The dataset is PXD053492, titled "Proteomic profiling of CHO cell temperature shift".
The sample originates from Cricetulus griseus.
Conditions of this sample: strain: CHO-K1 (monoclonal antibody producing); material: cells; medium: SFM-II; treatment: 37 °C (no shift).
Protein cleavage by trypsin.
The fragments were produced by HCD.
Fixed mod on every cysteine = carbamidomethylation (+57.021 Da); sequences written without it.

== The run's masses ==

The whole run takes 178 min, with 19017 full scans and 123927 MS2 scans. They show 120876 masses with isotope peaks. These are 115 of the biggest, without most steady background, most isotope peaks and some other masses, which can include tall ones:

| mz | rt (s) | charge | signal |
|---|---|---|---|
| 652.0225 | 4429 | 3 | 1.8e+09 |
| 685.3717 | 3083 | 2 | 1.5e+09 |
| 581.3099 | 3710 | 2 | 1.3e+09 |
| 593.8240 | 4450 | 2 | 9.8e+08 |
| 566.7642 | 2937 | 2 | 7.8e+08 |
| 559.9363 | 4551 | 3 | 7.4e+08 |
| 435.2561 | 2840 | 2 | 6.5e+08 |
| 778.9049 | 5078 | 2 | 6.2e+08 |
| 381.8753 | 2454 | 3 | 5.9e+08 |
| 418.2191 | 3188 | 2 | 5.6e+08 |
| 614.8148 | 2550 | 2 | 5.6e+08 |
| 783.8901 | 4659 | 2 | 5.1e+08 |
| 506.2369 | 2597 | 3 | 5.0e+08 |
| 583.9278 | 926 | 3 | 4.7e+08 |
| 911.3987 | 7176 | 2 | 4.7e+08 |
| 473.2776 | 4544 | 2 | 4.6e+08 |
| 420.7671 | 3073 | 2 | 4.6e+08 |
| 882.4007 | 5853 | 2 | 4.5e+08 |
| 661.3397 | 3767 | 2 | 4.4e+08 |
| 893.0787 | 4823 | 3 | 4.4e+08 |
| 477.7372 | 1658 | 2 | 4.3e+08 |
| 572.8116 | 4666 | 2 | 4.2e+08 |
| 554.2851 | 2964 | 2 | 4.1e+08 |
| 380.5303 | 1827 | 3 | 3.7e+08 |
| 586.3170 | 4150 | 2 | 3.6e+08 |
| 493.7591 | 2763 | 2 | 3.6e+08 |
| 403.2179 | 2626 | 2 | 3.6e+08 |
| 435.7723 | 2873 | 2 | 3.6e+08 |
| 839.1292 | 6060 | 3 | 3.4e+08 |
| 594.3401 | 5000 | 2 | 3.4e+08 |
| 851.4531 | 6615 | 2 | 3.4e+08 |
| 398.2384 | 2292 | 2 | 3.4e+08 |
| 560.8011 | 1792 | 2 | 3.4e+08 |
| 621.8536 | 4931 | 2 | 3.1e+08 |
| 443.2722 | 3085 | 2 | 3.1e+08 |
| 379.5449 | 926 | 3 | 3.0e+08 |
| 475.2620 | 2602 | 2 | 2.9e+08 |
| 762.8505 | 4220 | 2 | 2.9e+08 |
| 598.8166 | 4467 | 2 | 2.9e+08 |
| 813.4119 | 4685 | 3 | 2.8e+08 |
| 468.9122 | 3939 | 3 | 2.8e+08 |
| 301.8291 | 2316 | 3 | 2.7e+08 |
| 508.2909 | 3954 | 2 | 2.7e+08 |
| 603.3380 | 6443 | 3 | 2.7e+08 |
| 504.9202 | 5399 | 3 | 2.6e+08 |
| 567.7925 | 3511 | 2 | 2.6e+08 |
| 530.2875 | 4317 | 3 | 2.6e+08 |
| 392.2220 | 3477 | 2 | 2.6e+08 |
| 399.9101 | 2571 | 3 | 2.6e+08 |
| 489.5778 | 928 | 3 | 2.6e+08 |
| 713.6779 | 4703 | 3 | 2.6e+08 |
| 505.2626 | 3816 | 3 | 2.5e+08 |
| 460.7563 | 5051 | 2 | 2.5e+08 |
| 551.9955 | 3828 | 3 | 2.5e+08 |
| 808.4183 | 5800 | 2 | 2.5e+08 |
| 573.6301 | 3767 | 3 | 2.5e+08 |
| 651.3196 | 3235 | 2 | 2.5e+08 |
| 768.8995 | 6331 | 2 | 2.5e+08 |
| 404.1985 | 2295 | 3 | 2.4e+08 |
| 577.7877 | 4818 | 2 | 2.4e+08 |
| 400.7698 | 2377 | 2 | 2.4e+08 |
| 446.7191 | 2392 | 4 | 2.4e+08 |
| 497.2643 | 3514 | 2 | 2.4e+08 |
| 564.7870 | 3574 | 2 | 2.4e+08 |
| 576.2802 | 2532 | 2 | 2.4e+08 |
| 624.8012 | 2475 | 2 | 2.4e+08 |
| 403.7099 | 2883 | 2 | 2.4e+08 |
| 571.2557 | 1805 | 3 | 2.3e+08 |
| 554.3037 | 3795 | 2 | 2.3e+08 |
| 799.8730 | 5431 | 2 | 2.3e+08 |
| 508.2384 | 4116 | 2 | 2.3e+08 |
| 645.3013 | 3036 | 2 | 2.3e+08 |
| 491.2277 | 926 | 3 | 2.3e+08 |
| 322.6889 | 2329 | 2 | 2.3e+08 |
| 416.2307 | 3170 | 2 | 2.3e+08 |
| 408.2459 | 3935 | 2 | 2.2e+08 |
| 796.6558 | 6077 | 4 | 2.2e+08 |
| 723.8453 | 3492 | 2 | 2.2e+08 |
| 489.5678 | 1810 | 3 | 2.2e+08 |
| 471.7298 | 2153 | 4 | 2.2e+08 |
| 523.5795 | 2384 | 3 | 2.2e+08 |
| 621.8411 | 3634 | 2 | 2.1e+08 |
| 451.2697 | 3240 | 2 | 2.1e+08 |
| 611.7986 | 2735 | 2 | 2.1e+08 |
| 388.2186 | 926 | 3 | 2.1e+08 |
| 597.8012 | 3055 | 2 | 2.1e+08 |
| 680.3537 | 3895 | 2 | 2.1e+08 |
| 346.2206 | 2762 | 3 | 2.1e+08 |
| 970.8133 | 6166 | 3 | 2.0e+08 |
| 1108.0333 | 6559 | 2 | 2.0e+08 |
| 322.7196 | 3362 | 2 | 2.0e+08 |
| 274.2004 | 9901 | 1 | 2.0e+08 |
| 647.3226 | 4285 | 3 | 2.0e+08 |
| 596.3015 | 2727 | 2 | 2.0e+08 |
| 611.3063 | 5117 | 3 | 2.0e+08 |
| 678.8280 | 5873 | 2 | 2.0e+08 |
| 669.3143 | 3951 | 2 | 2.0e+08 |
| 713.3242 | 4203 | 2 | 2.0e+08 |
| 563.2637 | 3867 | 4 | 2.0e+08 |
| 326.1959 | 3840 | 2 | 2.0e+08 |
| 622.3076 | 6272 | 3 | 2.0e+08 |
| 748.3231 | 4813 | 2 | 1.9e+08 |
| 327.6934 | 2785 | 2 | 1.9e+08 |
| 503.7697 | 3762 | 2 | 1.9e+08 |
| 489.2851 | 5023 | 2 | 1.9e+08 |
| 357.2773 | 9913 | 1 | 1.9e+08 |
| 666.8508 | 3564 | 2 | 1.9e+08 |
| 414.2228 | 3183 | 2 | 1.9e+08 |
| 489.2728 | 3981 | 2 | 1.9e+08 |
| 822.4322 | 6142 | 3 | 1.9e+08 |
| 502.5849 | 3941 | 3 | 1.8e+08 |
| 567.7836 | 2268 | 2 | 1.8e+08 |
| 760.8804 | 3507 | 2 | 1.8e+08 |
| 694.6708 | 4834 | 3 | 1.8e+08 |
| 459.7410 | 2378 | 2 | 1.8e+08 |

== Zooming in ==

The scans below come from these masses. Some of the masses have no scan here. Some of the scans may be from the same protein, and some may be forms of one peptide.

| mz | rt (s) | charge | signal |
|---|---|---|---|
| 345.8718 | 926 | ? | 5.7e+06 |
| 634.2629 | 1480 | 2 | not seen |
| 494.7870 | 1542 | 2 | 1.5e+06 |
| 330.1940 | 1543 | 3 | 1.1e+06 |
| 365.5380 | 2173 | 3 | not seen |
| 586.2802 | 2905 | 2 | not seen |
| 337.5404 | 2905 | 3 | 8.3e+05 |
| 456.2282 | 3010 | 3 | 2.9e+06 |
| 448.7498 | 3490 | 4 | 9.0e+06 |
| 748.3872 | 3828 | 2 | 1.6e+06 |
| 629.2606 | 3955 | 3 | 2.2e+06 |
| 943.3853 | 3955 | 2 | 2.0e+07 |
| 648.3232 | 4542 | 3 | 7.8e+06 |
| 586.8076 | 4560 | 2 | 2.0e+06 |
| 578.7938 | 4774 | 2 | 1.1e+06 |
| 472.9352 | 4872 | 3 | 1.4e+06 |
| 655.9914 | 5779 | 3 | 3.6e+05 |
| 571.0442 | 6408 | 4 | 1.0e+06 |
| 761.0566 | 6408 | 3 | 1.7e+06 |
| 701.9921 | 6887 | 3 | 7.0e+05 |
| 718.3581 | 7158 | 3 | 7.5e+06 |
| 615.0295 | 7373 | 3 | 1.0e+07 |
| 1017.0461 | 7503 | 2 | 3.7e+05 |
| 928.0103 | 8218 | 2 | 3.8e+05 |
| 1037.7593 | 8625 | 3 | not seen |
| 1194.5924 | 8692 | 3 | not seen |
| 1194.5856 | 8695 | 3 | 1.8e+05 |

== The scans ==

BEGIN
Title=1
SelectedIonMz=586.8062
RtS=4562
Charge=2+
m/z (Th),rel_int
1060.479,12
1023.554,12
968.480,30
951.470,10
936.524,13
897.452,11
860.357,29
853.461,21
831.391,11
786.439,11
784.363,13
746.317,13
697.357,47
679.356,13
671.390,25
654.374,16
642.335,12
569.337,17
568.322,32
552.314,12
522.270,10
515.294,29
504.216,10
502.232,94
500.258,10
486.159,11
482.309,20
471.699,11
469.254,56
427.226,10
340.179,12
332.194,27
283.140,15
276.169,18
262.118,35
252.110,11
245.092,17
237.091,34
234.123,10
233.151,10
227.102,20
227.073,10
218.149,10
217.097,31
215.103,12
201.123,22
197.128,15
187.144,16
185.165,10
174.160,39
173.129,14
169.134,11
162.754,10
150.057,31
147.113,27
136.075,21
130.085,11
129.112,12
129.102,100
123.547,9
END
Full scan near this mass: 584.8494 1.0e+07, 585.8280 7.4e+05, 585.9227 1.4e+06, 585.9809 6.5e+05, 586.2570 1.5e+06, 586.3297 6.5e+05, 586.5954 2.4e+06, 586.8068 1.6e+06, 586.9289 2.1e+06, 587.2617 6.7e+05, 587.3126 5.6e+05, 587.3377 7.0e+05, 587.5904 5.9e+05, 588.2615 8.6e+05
Fragment annotation:
150.06 y(1)
237.09 y(2)
276.17 b(2)
283.14 internal-PGQ
502.23 y(5)
671.39 b(6)
784.36 y(8)
897.45 y(9)
936.52 b(9)
1023.55 b(10)
Call: FKLPGQPPASM
Estimated probability: 0.98
Competing matches: nothing close
Source protein: Rab GDP dissociation inhibitor (Gdi2, G3GR73)

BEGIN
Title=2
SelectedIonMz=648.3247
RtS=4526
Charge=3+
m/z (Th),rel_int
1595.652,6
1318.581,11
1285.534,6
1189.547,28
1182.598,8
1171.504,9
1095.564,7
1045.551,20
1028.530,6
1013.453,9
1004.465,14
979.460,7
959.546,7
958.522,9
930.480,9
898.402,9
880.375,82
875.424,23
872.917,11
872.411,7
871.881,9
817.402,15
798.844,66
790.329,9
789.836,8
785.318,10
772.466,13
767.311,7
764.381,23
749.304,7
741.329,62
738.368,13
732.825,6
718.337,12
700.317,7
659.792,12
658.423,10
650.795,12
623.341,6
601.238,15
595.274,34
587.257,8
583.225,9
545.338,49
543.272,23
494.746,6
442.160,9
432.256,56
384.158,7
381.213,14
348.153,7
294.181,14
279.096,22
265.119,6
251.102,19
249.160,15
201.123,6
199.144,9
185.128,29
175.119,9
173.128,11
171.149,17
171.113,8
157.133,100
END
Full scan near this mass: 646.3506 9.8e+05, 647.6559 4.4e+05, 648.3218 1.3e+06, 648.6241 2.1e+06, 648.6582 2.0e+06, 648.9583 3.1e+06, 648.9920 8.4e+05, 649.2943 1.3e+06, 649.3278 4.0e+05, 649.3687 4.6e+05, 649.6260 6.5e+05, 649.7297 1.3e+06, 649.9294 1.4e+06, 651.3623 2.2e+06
Fragment annotation:
175.12 y(1)
384.16 b(7)-H2O++
432.26 y(4)
545.34 y(5)
583.23 b(5)-H2O
601.24 b(5)
623.34 y(12)++
658.42 y(6)
767.31 b(7)-H2O
772.47 y(7)
785.32 b(7)
898.40 b(8)
958.52 y(9)
1028.53 y(10)-NH3
1045.55 y(10)
1171.50 b(11)
1285.53 b(12)
Call: EGYHNPSISGENLIGLSR
Estimated probability: 0.99
Competing matches: nothing close
Source protein: General transcription factor 3C polypeptide 5 isoform X5 (Gtf3c5, A0A9J7JMF5)
Further peaks fit a co-eluting peptide: ALYDYEGQEHDELSFK [z=3] - b(2) 185.13, y(2) 294.18, y(3) 381.21, y(6) 738.37, y(7) 875.42, y(8) 1004.47, y(10) 1189.55, y(11) 1318.58

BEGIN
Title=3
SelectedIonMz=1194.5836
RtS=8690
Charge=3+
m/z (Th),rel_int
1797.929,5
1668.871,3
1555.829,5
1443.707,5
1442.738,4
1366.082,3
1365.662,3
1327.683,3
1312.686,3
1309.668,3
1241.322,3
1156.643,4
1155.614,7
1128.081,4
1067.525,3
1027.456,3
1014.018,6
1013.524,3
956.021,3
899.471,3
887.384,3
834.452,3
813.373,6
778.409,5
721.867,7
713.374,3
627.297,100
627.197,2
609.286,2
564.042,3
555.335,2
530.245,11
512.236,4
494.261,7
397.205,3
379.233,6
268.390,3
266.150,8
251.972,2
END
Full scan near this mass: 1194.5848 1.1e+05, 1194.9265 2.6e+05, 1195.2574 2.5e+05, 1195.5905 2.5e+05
Fragment annotation:
266.15 internal-PPA
379.23 internal-PPAL
397.21 internal-PALD
494.26 internal-PPALD
512.24 y(5)-H2O
530.25 y(5)
609.29 y(6)-H2O
627.30 y(6)
721.87 b(14)++
778.41 b(15)++
813.37 y(7)
899.47 b(17)++
956.02 b(18)++
1013.52 b(19)++
1014.02 b(19)++ isotope
1027.46 y(9)
1155.61 b(11)
1309.67 b(13)-H2O
1327.68 b(13)
1442.74 b(14)
1555.83 b(15)
1668.87 b(16)
1797.93 b(17)
Call: TKPNIGSLMNVTADILELDVESVDVDWPPALDD
Estimated probability: 0.90
Competing matches: nothing close
Source protein: tRNA pseudouridine synthase Pus10 (Pus10, A0A061IIR2)

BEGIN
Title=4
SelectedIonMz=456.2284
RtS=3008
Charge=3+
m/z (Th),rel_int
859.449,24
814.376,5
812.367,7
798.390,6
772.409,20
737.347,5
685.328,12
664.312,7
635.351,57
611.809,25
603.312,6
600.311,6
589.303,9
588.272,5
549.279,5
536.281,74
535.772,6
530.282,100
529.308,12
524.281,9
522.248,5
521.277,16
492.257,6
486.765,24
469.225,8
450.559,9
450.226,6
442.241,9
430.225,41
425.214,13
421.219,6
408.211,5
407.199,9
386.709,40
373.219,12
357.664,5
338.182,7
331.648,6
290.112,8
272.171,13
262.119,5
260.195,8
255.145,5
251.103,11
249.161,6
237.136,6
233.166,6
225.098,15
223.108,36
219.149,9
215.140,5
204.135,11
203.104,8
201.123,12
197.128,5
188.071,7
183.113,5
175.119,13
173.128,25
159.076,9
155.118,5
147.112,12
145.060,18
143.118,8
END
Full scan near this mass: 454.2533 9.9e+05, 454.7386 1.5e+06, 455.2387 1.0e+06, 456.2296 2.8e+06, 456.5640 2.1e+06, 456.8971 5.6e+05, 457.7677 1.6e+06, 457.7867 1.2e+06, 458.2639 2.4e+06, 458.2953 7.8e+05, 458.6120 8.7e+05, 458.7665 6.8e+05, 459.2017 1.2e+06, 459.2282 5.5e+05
Fragment annotation:
145.06 b(2)
173.13 internal-SL-CO
175.12 y(1)
183.11 internal-SL-H2O
201.12 internal-SL
223.11 internal-SY-CO
225.10 internal-SH
237.14 internal-HV
251.10 internal-SY
255.15 y(2)-NH3
272.17 y(2)
290.11 b(3)-H2O
338.18 internal-LSH
357.66 b(7)-H2O++
373.22 y(3)
386.71 y(6)++
407.20 b(8)-H2O++
408.21 y(10)+++
421.22 y(7)-H2O++
425.21 internal-SLSH
430.23 y(7)++
450.23 precursor-H2O+++
450.56 precursor-NH3+++
486.77 y(8)++
521.28 y(9)-H2O++
530.28 y(9)++
536.28 y(4)
611.81 y(10)++
635.35 y(5)
772.41 y(6)
859.45 y(7)
Call: GSYSLSHVYTPR
Estimated probability: 0.99
Competing matches: nothing close
Source protein: Beta-hexosaminidase (A0A8C2MQK0)

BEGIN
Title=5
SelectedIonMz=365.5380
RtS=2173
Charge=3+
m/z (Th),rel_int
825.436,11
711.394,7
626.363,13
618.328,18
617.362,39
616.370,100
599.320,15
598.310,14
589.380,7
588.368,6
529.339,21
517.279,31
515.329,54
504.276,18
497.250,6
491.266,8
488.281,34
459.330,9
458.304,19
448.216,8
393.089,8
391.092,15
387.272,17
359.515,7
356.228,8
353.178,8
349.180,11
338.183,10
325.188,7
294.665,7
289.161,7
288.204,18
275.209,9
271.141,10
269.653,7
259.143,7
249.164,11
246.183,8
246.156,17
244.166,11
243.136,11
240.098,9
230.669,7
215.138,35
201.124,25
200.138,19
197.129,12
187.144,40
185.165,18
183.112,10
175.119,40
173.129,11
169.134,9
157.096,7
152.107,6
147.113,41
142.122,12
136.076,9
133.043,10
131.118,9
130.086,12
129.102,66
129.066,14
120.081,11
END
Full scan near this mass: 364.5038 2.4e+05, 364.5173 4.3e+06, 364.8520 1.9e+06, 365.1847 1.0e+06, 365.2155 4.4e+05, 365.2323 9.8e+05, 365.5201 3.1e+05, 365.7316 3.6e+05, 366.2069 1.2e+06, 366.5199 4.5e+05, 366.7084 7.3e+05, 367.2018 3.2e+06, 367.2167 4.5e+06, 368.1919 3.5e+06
Fragment annotation:
175.12 y(1)
289.16 y(2)
491.27 y(9)++
497.25 y(4)
598.31 y(5)
711.39 y(6)
825.44 y(7)
Call: IGVNLTAHNR
Estimated probability: 0.90
Competing matches: nothing close
Source protein: Pyrroline-5-carboxylate reductase (H671_7g18352, A0A061I186)

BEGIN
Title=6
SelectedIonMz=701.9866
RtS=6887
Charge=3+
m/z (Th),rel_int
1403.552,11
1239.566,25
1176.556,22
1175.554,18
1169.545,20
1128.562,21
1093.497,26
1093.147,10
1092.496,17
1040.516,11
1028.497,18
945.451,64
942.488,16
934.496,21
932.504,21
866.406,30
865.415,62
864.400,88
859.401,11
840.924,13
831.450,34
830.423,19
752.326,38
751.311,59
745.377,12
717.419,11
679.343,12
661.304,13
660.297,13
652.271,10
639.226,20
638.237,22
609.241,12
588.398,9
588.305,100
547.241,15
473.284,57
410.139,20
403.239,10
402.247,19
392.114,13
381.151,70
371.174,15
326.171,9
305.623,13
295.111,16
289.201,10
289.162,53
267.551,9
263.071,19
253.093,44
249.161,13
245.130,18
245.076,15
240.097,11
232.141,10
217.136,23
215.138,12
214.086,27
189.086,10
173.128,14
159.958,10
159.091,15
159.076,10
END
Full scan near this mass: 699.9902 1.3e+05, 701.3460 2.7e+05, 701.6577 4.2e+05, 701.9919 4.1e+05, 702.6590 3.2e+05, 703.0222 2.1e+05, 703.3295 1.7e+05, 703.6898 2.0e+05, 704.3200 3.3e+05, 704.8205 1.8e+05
Fragment annotation:
232.14 y(2)
245.08 internal-DE
253.09 b(2)
263.07 internal-M(+15.99)D
289.16 y(3)
295.11 internal-FM(+15.99)
371.17 internal-PCI
381.15 b(3)
392.11 internal-M(+15.99)DE
402.25 y(4)
410.14 internal-FM(+15.99)D
473.28 y(5)
588.31 y(6)
638.24 b(5)
751.31 b(6)
830.42 y(8)
864.40 b(7)
945.45 y(9)
1028.50 y(10)-CH4SO
1092.50 y(10)
1093.50 y(10) isotope
1239.57 y(11)
Call: DHQPCIIFM(+15.99)DEIDAIGGR isolated at M+1
Estimated probability: 0.90
Competing matches: nothing close
Source protein: 26S proteasome regulatory subunit 10B (Psmc6, A0A9J7J8R2)

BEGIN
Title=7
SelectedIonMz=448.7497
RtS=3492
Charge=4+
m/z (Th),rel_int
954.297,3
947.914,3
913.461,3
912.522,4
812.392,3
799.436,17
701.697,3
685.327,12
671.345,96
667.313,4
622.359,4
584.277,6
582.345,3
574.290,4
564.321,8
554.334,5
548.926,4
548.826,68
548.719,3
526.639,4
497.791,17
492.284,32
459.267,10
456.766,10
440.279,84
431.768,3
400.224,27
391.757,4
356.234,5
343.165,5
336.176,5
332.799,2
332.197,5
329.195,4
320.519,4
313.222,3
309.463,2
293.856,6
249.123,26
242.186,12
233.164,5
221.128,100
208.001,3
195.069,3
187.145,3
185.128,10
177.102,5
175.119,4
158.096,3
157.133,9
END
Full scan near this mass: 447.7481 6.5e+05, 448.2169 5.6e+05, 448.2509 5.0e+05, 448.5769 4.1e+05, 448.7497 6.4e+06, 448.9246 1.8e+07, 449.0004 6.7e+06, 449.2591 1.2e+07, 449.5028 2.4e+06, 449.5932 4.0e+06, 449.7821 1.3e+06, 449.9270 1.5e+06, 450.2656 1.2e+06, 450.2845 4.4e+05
Fragment annotation:
175.12 y(1)
293.86 y(8)+++
329.20 y(3)
332.20 y(9)+++
343.17 b(6)++
356.23 y(6)++
391.76 y(7)++
431.77 y(8)-NH3++
440.28 y(8)++
497.79 y(9)++
554.33 y(10)++
564.32 y(15)+++
584.28 b(5)
667.31 b(6)-H2O
685.33 b(6)
Call: TNRPDTLDPALLRPGR
Estimated probability: 0.99
Competing matches: nothing close
Source protein: 26S proteasome regulatory subunit 10B (Psmc6, A0A9J7J8R2)

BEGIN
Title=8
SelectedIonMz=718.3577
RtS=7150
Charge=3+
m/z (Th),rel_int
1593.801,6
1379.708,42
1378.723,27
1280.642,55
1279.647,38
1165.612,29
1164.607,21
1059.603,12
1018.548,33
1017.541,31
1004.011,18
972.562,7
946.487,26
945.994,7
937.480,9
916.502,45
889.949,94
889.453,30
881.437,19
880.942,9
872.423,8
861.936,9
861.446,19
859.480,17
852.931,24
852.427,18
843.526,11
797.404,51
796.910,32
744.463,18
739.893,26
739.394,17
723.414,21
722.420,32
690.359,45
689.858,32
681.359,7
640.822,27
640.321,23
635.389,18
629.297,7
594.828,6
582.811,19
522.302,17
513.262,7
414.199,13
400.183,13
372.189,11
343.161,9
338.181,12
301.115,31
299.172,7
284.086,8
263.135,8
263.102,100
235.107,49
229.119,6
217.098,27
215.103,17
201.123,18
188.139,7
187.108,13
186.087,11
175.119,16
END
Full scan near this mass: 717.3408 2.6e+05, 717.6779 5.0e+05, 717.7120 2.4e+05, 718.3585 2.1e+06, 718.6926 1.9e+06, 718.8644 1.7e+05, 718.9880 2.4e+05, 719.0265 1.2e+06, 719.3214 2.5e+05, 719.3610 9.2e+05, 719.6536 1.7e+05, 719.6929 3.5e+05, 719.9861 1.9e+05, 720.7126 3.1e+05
Fragment annotation:
175.12 y(1)
186.09 internal-GQ
187.11 internal-DV-CO
201.12 internal-SL
215.10 internal-DV
229.12 internal-DL
235.11 a(2)
263.10 b(2)
299.17 internal-LGQ
301.12 internal-GQD
338.18 y(2)
343.16 internal-QDV
400.18 internal-GQDV
414.20 internal-DLGQ
522.30 y(4)
582.81 y(10)++
635.39 y(5)
640.32 y(11)++
640.82 y(11)++ isotope
689.86 y(12)++
690.36 y(12)++ isotope
722.42 y(6)
739.39 y(13)++
739.89 y(13)++ isotope
796.91 y(14)++
797.40 y(14)++ isotope
852.43 y(15)-NH3++
852.93 y(15)-NH3++ isotope
859.48 y(7)
880.94 y(16)-NH3++
881.44 y(16)-NH3++ isotope
889.45 y(16)++
916.50 y(8)
937.48 y(17)-NH3++
945.99 y(17)++
1017.54 y(9)
1018.55 y(9) isotope
1164.61 y(10)
1165.61 y(10) isotope
1279.65 y(11)
1280.64 y(11) isotope
1378.72 y(12)
Call: FDLGQDVVDFTGHSLALYR
Estimated probability: 0.99
Competing matches: nothing close
Source protein: Rab GDP dissociation inhibitor (Gdi2, G3GR73)

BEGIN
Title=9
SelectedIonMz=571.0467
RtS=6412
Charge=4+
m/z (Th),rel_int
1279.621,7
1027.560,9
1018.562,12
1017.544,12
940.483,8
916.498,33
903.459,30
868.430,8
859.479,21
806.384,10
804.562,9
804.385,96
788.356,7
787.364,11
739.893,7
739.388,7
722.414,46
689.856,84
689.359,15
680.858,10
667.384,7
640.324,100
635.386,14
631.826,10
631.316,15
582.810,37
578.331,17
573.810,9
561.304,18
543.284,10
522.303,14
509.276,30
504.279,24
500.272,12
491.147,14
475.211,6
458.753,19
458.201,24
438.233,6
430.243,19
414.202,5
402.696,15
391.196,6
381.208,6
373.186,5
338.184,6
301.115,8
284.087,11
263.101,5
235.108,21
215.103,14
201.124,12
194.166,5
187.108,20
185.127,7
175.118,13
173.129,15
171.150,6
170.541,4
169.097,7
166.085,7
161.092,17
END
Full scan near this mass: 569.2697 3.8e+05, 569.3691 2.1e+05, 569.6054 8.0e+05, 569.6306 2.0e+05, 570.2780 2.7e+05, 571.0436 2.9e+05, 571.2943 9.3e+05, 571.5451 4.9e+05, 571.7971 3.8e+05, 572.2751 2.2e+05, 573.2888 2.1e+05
Against scan 8, the neutral mass is about 128.11 Da heavier. Recurring here: that scan's y(6), y(7), y(8), y(9), y(10)++, y(11)++, y(12)++ and y(13)++.
Fragment annotation:
173.13 internal-SL-CO
175.12 y(1)
185.13 internal-LA
187.11 internal-DV-CO
201.12 internal-SL
215.10 internal-DV
235.11 internal-FD-CO
263.10 internal-FD
301.12 internal-GQD
338.18 y(2)
373.19 b(3)-H2O
391.20 b(3)
402.70 b(7)++
430.24 y(7)++
458.75 y(8)++
500.27 y(9)-H2O++
504.28 b(4)
509.28 y(9)++
522.30 y(4)
561.30 b(5)
573.81 y(10)-H2O++
582.81 y(10)++
631.32 y(11)-H2O++
635.39 y(5)
640.32 y(11)++
680.86 y(12)-H2O++
689.36 b(6)
689.86 y(12)++
722.41 y(6)
739.39 y(13)++
739.89 y(13)++ isotope
787.36 b(7)-NH3
804.39 b(7)
859.48 y(7)
903.46 b(8)
916.50 y(8)
1017.54 y(9)
Call: KFDLGQDVVDFTGHSLALYR
Estimated probability: 0.99
Competing matches: nothing close
Source protein: Rab GDP dissociation inhibitor (Gdi2, G3GR73)

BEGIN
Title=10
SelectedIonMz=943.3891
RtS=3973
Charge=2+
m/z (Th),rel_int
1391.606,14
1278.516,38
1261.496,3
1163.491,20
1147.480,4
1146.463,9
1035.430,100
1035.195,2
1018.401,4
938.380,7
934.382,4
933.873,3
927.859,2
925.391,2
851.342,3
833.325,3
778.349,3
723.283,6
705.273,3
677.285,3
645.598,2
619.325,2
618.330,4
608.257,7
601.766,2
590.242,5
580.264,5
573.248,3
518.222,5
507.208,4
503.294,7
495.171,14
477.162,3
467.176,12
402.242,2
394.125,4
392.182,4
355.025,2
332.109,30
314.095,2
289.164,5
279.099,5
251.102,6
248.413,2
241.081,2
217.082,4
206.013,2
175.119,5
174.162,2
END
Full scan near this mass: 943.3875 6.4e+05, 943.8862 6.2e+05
Fragment annotation:
175.12 y(1)
217.08 b(2)
251.10 internal-DY-CO
279.10 internal-DY
289.16 y(2)
314.10 b(3)-H2O
332.11 b(3)
392.18 internal-DYL
394.13 internal-DDY
402.24 y(3)
467.18 a(4)
477.16 b(4)-H2O
495.17 b(4)
503.29 y(4)
507.21 internal-DDYL
518.22 y(8)++
573.25 y(9)-H2O++
580.26 a(5)
590.24 b(5)-H2O
608.26 b(5)
705.27 b(6)-H2O
723.28 b(6)
778.35 y(6)
833.33 b(7)-H2O
851.34 b(7)
934.38 precursor-H2O++
938.38 y(7)
1018.40 y(8)-NH3
1035.43 y(8)
1146.46 y(9)-NH3
1163.49 y(9)
1261.50 y(10)-NH3
1278.52 y(10)
1391.61 y(11)
Call: TDDYLDQPCCDTINR
Estimated probability: 0.99
Competing matches: nothing close
Source protein: Rab GDP dissociation inhibitor (Gdi2, G3GR73)

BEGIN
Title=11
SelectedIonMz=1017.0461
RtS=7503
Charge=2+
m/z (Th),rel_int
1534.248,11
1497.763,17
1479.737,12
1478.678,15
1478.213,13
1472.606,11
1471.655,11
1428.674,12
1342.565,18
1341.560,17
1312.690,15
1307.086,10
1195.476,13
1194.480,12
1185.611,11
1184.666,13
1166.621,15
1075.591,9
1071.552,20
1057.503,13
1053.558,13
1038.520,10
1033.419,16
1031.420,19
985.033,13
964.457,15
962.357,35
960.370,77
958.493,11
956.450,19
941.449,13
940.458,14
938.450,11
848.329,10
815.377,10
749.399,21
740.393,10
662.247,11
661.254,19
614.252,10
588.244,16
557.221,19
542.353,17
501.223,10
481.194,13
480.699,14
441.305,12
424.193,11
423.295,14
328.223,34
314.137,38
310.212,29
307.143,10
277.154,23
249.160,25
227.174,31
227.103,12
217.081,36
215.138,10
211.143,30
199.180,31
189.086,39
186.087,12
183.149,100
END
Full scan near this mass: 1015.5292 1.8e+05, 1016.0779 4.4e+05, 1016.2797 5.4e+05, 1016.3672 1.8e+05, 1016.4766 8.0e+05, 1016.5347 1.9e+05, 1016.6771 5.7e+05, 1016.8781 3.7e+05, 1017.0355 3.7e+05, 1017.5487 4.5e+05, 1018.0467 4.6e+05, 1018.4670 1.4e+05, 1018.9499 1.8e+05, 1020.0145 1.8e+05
Fragment annotation:
199.18 a(2)
227.17 b(2)
310.21 b(3)-H2O
328.22 b(3)
423.30 b(4)-H2O
441.31 b(4)
542.35 b(5)
1053.56 b(10)-H2O
1071.55 b(10)
1166.62 b(11)-H2O
1184.67 b(11)
1312.69 b(12)
1497.76 b(14)
Call: IITITGTQDQIQNAQYLL
Estimated probability: 0.85
Competing matches: nothing close
Source protein: Heterogeneous nuclear ribonucleoprotein K (Hnrnpk, A0A8C2MJP9)

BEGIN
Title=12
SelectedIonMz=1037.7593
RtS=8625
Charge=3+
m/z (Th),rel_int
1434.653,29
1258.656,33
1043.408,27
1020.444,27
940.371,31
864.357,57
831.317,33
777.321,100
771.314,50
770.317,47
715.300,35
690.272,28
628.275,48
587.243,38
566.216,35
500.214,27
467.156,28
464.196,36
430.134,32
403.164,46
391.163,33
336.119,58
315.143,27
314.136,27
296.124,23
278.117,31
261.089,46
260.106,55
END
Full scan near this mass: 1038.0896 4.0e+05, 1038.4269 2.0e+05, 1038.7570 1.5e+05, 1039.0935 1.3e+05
Fragment annotation:
260.11 y(2)-H2O
261.09 b(2)-H2O
278.12 y(2)
296.12 internal-PSE-H2O
314.14 internal-PSE
336.12 b(3)
403.16 internal-TWD
464.20 y(3)
467.16 b(4)
500.21 internal-PSEW
628.28 internal-PSEWQ
770.32 b(7)
777.32 y(6)
864.36 y(7)
1043.41 b(10)
Call: YDGMVGFSADETWDSAIDTWSPSEWQM
Estimated probability: 0.90
Competing matches: nothing close
Source protein: Heterogeneous nuclear ribonucleoprotein K (Hnrnpk, A0A8C2MJP9)

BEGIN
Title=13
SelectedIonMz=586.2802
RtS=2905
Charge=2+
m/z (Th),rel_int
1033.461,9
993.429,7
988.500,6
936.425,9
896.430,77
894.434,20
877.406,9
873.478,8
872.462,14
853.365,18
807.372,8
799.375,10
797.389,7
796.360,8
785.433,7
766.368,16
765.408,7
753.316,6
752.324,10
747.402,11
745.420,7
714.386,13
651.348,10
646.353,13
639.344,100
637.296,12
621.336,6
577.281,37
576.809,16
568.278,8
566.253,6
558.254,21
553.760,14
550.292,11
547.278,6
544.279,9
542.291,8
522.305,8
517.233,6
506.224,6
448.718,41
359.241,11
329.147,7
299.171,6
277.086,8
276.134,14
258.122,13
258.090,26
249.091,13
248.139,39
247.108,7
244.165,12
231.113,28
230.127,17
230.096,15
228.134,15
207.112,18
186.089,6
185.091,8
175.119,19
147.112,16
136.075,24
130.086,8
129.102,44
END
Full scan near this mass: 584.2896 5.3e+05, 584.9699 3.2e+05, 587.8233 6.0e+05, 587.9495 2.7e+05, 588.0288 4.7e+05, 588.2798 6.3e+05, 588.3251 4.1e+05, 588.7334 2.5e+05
Fragment annotation:
129.10 y(1)-H2O
130.09 y(1)-NH3
147.11 y(1)
244.17 y(2)
248.14 a(2)
258.12 b(2)-H2O
276.13 b(2)
448.72 y(8)++
542.29 y(5)
577.28 precursor-H2O++
621.34 y(6)-H2O
639.34 y(6)
799.38 y(7)
896.43 y(8)
Call: QFPCPPNSPK
Estimated probability: 0.99
Competing matches: nothing close
Source protein: tRNA pseudouridine synthase Pus10 (Pus10, A0A061IIR2)
Further peaks fit a co-eluting peptide: M(+15.99)EQDEYALR [z=2] - y(1) 175.12, b(2) 277.09, y(3) 359.24, y(4) 522.31, y(5) 651.35, y(6) 766.37, y(7) 894.43

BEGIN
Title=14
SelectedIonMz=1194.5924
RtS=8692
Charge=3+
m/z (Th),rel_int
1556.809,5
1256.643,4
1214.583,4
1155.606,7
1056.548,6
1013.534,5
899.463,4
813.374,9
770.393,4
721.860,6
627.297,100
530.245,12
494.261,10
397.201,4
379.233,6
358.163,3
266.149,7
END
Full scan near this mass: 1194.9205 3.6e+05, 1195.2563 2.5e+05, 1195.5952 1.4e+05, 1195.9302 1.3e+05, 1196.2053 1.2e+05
The same precursor as scan 3 and at about the same time. The peaks in common include that scan's b(11), b(14)++, b(17)++, b(19)++, y(5), y(6) and y(7).
Fragment annotation:
266.15 internal-PPA
379.23 internal-PPAL
494.26 internal-PPALD
530.25 y(5)
627.30 y(6)
721.86 b(14)++
813.37 y(7)
899.46 b(17)++
1013.53 b(19)++
1056.55 b(10)
1155.61 b(11)
1256.64 b(12)
Call: TKPNIGSLMNVTADILELDVESVDVDWPPALDD
Estimated probability: 0.90
Competing matches: nothing close
Source protein: tRNA pseudouridine synthase Pus10 (Pus10, A0A061IIR2)

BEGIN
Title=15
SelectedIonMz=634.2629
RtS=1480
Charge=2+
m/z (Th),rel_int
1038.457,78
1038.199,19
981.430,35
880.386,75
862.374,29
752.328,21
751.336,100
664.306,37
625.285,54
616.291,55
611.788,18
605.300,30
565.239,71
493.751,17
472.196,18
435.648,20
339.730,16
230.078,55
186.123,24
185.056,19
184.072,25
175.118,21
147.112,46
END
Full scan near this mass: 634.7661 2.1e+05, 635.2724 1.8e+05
Fragment annotation:
175.12 y(1)
230.08 b(2)
565.24 y(4)
664.31 y(5)
751.34 y(6)
862.37 y(7)-H2O
880.39 y(7)
981.43 y(8)
1038.46 y(9)
Call: NDGTESVCTER
Estimated probability: 0.99
Competing matches: nothing close
Source protein: General transcription factor 3C polypeptide 5 isoform X5 (Gtf3c5, A0A9J7JMF5)

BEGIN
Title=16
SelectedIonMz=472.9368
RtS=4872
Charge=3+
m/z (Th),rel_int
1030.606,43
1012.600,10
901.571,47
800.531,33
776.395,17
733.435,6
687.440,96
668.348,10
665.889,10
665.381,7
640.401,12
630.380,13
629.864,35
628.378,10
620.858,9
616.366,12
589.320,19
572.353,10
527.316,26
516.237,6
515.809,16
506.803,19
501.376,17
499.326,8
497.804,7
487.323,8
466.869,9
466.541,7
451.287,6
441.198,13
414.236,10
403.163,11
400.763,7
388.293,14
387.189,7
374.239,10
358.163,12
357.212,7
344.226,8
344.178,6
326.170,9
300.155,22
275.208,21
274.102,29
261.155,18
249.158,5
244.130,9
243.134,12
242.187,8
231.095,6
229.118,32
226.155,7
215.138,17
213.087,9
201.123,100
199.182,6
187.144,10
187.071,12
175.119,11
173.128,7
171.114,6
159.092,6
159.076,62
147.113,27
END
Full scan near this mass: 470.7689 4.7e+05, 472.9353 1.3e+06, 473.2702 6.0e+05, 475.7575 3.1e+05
Fragment annotation:
147.11 y(1)
159.08 b(2)
171.11 internal-IG
187.07 internal-AD
187.14 internal-TI-CO
201.12 internal-DI-CO
215.14 internal-TI
229.12 internal-DI
242.19 internal-LK
243.13 internal-IE
274.10 b(3)
275.21 y(2)
300.16 internal-ADI
344.23 y(6)++
358.16 internal-DIE
387.19 b(4)
388.29 y(3)
400.76 y(7)++
451.29 y(8)++
501.38 y(4)
506.80 y(9)-H2O++
515.81 y(9)++
516.24 b(5)
572.35 y(10)++
620.86 y(11)-H2O++
629.86 y(11)++
665.38 y(12)++
687.44 y(6)
800.53 y(7)
901.57 y(8)
1012.60 y(9)-H2O
1030.61 y(9)
Call: SADIETIGEILKK
Estimated probability: 0.99
Competing matches: nothing close
Source protein: Heterogeneous nuclear ribonucleoprotein K (Hnrnpk, A0A8C2MJP9)

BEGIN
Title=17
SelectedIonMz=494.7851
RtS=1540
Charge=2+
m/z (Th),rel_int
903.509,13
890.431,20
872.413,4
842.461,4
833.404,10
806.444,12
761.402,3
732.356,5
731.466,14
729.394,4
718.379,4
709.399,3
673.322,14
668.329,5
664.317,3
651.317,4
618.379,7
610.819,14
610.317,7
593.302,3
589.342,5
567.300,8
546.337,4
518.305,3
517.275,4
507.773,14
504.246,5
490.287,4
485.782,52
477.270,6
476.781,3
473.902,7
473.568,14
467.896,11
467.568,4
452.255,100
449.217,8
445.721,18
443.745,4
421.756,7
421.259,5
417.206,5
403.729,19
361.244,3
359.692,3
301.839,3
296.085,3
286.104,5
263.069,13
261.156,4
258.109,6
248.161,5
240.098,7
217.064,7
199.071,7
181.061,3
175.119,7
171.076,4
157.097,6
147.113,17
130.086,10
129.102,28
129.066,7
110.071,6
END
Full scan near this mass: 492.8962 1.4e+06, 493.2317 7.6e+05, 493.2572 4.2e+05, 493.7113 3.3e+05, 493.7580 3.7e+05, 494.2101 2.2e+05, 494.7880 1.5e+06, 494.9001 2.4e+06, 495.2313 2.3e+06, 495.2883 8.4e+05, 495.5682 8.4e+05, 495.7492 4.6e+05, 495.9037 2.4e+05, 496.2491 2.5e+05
Fragment annotation:
129.10 y(1)-H2O
130.09 y(1)-NH3
147.11 y(1)
240.10 b(2)-H2O
248.16 y(2)
258.11 b(2)
361.24 y(3)
421.26 y(7)-H2O++
421.76 y(7)-NH3++
485.78 precursor-H2O++
490.29 y(4)
610.32 b(5)-H2O
618.38 y(5)
731.47 y(6)
842.46 b(7)
Call: EQLKELTK
Estimated probability: 0.99
Competing matches: nothing close
Source protein: 26S proteasome regulatory subunit 10B (Psmc6, A0A9J7J8R2)

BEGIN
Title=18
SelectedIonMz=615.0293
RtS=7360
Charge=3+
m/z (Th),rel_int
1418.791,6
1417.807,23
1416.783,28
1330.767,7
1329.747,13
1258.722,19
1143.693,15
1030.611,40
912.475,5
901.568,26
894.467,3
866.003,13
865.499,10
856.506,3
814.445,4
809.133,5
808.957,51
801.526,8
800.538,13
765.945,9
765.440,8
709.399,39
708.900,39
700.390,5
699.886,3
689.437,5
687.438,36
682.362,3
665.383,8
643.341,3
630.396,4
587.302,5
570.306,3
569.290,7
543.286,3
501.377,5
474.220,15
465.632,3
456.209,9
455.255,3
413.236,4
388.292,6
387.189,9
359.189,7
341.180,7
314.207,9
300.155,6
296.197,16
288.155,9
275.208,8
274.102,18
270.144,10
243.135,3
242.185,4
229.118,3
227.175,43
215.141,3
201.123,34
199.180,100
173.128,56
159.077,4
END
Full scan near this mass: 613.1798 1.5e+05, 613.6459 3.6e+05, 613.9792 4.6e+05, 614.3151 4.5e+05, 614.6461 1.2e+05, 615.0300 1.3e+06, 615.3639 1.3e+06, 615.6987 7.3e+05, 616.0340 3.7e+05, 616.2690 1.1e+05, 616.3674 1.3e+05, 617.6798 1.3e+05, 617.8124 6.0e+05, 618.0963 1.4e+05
Against scan 16, this peptide measures about 426.28 Da heavier. The peaks in common include scan 16's y(2), y(3), y(4), y(6), y(8), y(9) and y(12)++. Shifted by that mass: scan 16's b(3) to 700.39 (b(7) here).
Fragment annotation:
159.08 internal-SA
173.13 internal-LS-CO
199.18 a(2)
201.12 internal-LS
227.18 b(2)
229.12 internal-DI
242.19 internal-LK
243.14 internal-IE
270.14 internal-SIS-H2O
274.10 internal-SAD
275.21 y(2)
288.16 internal-SIS
296.20 b(3)-H2O
300.16 internal-ADI
314.21 b(3)
359.19 internal-SISA
387.19 internal-ISAD
388.29 y(3)
413.24 internal-IGEI
501.38 y(4)
665.38 y(12)++
687.44 y(6)
700.39 b(7)
708.90 y(13)++
709.40 y(13)++ isotope
765.44 y(14)++
765.95 y(14)++ isotope
808.96 y(15)++
865.50 y(16)++
866.00 y(16)++ isotope
901.57 y(8)
1030.61 y(9)
1143.69 y(10)
1258.72 y(11)
1329.75 y(12)
1416.78 y(13)
Call: ILSISADIETIGEILKK
Estimated probability: 0.99
Competing matches: nothing close
Source protein: Heterogeneous nuclear ribonucleoprotein K (Hnrnpk, A0A8C2MJP9)

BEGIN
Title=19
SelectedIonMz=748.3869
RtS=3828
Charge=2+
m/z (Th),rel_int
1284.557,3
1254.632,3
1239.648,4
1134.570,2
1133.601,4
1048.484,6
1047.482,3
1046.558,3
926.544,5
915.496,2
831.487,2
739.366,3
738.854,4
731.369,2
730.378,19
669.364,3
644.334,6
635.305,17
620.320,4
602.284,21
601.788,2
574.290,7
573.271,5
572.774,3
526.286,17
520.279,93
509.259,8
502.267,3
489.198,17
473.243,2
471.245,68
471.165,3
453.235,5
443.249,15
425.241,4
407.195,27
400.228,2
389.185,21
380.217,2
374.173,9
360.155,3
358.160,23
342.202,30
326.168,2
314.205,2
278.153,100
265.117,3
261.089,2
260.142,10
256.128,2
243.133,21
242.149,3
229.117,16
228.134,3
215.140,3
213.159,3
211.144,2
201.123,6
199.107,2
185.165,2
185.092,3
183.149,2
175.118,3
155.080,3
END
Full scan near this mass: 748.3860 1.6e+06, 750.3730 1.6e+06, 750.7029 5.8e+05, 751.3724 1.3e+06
Fragment annotation: -
Call: unknown

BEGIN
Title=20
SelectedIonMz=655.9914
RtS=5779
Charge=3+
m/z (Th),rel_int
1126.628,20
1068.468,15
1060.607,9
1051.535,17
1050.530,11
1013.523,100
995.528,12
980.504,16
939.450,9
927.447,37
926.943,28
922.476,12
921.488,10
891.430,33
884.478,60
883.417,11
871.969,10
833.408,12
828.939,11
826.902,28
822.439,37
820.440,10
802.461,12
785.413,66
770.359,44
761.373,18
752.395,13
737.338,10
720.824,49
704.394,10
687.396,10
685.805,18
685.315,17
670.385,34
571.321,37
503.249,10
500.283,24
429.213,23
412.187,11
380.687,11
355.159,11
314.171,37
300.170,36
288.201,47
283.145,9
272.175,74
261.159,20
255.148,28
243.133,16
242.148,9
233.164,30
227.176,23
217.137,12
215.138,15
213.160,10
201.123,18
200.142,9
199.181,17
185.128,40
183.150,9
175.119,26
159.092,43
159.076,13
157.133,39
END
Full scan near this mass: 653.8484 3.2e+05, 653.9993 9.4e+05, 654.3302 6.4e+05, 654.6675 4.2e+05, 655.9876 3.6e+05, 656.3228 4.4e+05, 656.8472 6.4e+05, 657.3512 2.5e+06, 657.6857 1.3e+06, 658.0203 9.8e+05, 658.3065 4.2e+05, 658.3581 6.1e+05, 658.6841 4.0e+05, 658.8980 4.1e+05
Fragment annotation:
157.13 a(2)
175.12 y(1)
185.13 b(2)
242.15 internal-VAA
314.17 b(3)
380.69 y(6)++
685.32 y(11)++
720.82 y(12)++
770.36 y(13)++
826.90 y(14)++
891.43 y(15)++
926.94 y(16)++
927.45 y(16)++ isotope
Call: IAELVAAEFFDQGDRER
Estimated probability: 0.99
Competing matches: nothing close
Source protein: Phosphodiesterase (Pde5a, A0A9J7F644)
Further peaks fit a co-eluting peptide: WLEVDVAPDIR [z=2] - y(2) 288.20, b(2) 300.17, b(3) 429.21, y(4) 500.28, y(5) 571.32, y(6) 670.39, y(7) 785.41, y(8) 884.48, y(9) 1013.52

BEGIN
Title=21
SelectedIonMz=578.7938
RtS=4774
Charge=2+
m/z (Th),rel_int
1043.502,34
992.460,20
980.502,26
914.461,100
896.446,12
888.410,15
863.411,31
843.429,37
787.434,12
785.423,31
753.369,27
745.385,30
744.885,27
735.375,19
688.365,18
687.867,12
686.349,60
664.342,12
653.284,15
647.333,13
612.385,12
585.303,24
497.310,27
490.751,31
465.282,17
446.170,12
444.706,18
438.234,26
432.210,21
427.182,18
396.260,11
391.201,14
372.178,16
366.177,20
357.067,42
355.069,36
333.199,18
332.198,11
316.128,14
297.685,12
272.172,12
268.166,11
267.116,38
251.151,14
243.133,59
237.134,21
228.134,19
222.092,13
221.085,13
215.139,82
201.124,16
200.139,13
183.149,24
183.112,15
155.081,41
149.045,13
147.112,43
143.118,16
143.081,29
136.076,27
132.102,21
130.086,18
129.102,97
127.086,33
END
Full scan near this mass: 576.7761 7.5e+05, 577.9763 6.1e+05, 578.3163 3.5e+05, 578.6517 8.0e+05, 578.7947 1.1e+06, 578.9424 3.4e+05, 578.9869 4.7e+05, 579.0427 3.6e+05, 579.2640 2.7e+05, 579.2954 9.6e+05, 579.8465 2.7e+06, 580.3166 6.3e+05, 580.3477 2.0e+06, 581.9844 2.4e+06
Fragment annotation:
129.10 y(1)-H2O
130.09 y(1)-NH3
147.11 y(1)
215.14 a(2)
243.13 b(2)
372.18 b(3)
438.23 y(4)
585.30 y(5)
686.35 y(6)
785.42 y(7)
863.41 b(8)
896.45 y(8)-H2O
914.46 y(8)
1043.50 y(9)
Call: LEEVTFSGFK
Estimated probability: 0.99
Competing matches: nothing close
Source protein: Beta-hexosaminidase (A0A8C2MQK0)

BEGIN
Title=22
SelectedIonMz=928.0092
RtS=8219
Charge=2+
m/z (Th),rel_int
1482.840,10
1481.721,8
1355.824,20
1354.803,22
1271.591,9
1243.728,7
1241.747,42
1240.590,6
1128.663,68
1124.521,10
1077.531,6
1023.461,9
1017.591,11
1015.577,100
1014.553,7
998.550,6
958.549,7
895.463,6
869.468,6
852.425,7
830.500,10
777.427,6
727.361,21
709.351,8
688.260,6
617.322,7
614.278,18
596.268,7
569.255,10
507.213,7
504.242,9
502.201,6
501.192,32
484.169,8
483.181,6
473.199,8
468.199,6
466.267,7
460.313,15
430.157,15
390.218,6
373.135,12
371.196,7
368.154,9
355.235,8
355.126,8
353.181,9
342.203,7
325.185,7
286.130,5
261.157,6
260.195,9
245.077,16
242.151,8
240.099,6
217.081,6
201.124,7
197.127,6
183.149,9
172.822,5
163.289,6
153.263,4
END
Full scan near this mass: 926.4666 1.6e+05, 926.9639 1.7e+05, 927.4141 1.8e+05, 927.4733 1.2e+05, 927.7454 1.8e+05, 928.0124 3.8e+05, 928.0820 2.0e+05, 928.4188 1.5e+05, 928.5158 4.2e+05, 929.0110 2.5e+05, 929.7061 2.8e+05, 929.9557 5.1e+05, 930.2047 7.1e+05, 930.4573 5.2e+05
Fragment annotation:
201.12 internal-SL
217.08 a(2)
242.15 internal-LQ
245.08 b(2)
260.20 y(2)
355.13 b(3)-H2O
355.24 internal-GALL
373.14 b(3)
430.16 b(4)
460.31 y(4)
473.20 a(5)
483.18 b(5)-H2O
484.17 b(5)-NH3
501.19 b(5)
596.27 b(6)-H2O
614.28 b(6)
709.35 b(7)-H2O
727.36 b(7)
830.50 y(7)
958.55 y(8)
998.55 y(9)-NH3
1015.58 y(9)
1128.66 y(10)
1241.75 y(11)
Call: DEQGALLLGQELQSLLK
Estimated probability: 0.99
Competing matches: nothing close
Source protein: High mobility group protein 2-like 1 (H671_3g9991, A0A061I8V6)

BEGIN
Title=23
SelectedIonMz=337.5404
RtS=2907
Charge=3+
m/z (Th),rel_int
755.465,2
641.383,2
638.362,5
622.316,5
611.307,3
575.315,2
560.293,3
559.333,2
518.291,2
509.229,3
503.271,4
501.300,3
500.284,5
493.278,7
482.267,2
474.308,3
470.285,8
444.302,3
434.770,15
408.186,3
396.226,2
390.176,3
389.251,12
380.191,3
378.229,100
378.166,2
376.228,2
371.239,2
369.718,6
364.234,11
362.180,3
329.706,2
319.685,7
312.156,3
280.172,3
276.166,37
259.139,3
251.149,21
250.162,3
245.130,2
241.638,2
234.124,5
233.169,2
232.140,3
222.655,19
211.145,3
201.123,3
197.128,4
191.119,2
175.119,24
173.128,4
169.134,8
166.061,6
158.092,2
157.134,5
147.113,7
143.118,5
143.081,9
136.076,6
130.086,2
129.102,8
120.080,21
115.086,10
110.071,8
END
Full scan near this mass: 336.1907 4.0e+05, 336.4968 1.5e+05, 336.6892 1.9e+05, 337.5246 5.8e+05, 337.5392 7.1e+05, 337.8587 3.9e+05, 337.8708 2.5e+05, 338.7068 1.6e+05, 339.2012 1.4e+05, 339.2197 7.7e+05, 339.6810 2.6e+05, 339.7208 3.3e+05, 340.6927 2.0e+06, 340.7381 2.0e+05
Fragment annotation:
115.09 a(2)
143.08 b(2)
158.09 y(1)-NH3
169.13 internal-PV-CO
175.12 y(1)
197.13 internal-PV
211.15 internal-IP
222.66 y(3)++
280.17 y(4)++
312.16 internal-PVD
329.71 y(5)++
369.72 y(6)-NH3++
378.23 y(6)++
434.77 y(7)++
444.30 y(3)
470.29 y(8)++
559.33 y(4)
641.38 y(5)-NH3
755.47 y(6)
Call: AAIPVDLRR
Estimated probability: 0.99
Competing matches: nothing close
Source protein: General transcription factor 3C polypeptide 5 isoform X5 (Gtf3c5, A0A9J7JMF5)
Further peaks fit a co-eluting peptide: IHLEELTR [z=3] - b(2) 251.15, y(2) 276.17, b(3) 364.23, y(3) 389.25, b(4) 493.28, y(4) 518.29, b(5) 622.32

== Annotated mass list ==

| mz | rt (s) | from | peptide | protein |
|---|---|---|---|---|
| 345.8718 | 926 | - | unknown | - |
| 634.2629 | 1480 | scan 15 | NDGTESVCTER | Gtf3c5 |
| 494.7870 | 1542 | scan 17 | EQLKELTK | Psmc6 |
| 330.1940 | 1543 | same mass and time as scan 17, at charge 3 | EQLKELTK | Psmc6 |
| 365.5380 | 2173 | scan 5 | IGVNLTAHNR | Pyrroline-5-carboxylate reductase (A0A061I186) |
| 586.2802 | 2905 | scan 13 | QFPCPPNSPK | Pus10 |
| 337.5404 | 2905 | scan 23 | AAIPVDLRR | Gtf3c5 |
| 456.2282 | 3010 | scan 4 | GSYSLSHVYTPR | Beta-hexosaminidase (A0A8C2MQK0) |
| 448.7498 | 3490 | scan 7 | TNRPDTLDPALLRPGR | Psmc6 |
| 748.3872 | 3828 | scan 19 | unknown | - |
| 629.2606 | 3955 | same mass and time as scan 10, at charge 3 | TDDYLDQPCCDTINR | Gdi2 |
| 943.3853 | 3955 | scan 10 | TDDYLDQPCCDTINR | Gdi2 |
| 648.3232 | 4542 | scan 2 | EGYHNPSISGENLIGLSR | Gtf3c5 |
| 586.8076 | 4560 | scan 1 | FKLPGQPPASM | Gdi2 |
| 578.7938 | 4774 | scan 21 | LEEVTFSGFK | Beta-hexosaminidase (A0A8C2MQK0) |
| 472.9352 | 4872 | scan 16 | SADIETIGEILKK | Hnrnpk |
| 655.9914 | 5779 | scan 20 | IAELVAAEFFDQGDRER | Pde5a |
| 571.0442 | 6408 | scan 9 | KFDLGQDVVDFTGHSLALYR | Gdi2 |
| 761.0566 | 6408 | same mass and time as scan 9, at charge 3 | KFDLGQDVVDFTGHSLALYR | Gdi2 |
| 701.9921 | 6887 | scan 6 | DHQPCIIFM(+15.99)DEIDAIGGR isolated at M+1 | Psmc6 |
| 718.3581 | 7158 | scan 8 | FDLGQDVVDFTGHSLALYR | Gdi2 |
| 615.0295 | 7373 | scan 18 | ILSISADIETIGEILKK | Hnrnpk |
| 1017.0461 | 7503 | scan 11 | IITITGTQDQIQNAQYLL | Hnrnpk |
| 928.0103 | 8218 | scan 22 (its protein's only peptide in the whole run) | DEQGALLLGQELQSLLK | High mobility group protein 2-like 1 (A0A061I8V6) (rests on one peptide) |
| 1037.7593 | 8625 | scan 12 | YDGMVGFSADETWDSAIDTWSPSEWQM | Hnrnpk |
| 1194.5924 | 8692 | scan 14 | TKPNIGSLMNVTADILELDVESVDVDWPPALDD | Pus10 |
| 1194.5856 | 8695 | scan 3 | TKPNIGSLMNVTADILELDVESVDVDWPPALDD | Pus10 |

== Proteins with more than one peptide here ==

- Scans 1, 8, 9 and 10: 4 peptides of Rab GDP dissociation inhibitor (Gdi2, G3GR73). These scans cover residues 56-66 and 174-208 of its 445 residues.
- Scans 2, 15 and 23: 3 peptides of General transcription factor 3C polypeptide 5 isoform X5 (Gtf3c5, A0A9J7JMF5). These scans cover residues 12-20, 213-230 and 446-456 of its 539 residues.
- Scans 3, 13 and 14: 2 peptides of tRNA pseudouridine synthase Pus10 (Pus10, A0A061IIR2). These scans cover residues 262-271 and 495-527 of its 527 residues.
- Scans 4 and 21: 2 peptides of Beta-hexosaminidase (A0A8C2MQK0). These scans cover residues 239-250 and 414-423 of its 534 residues.
- Scans 6, 7 and 17: 3 peptides of 26S proteasome regulatory subunit 10B (Psmc6, A0A9J7J8R2). These scans cover residues 45-52, 238-255 and 293-308 of its 403 residues.
- Scans 11, 12, 16 and 18: 4 peptides of Heterogeneous nuclear ribonucleoprotein K (Hnrnpk, A0A8C2MJP9). These scans cover residues 87-103, 333-359 and 455-472 of its 484 residues.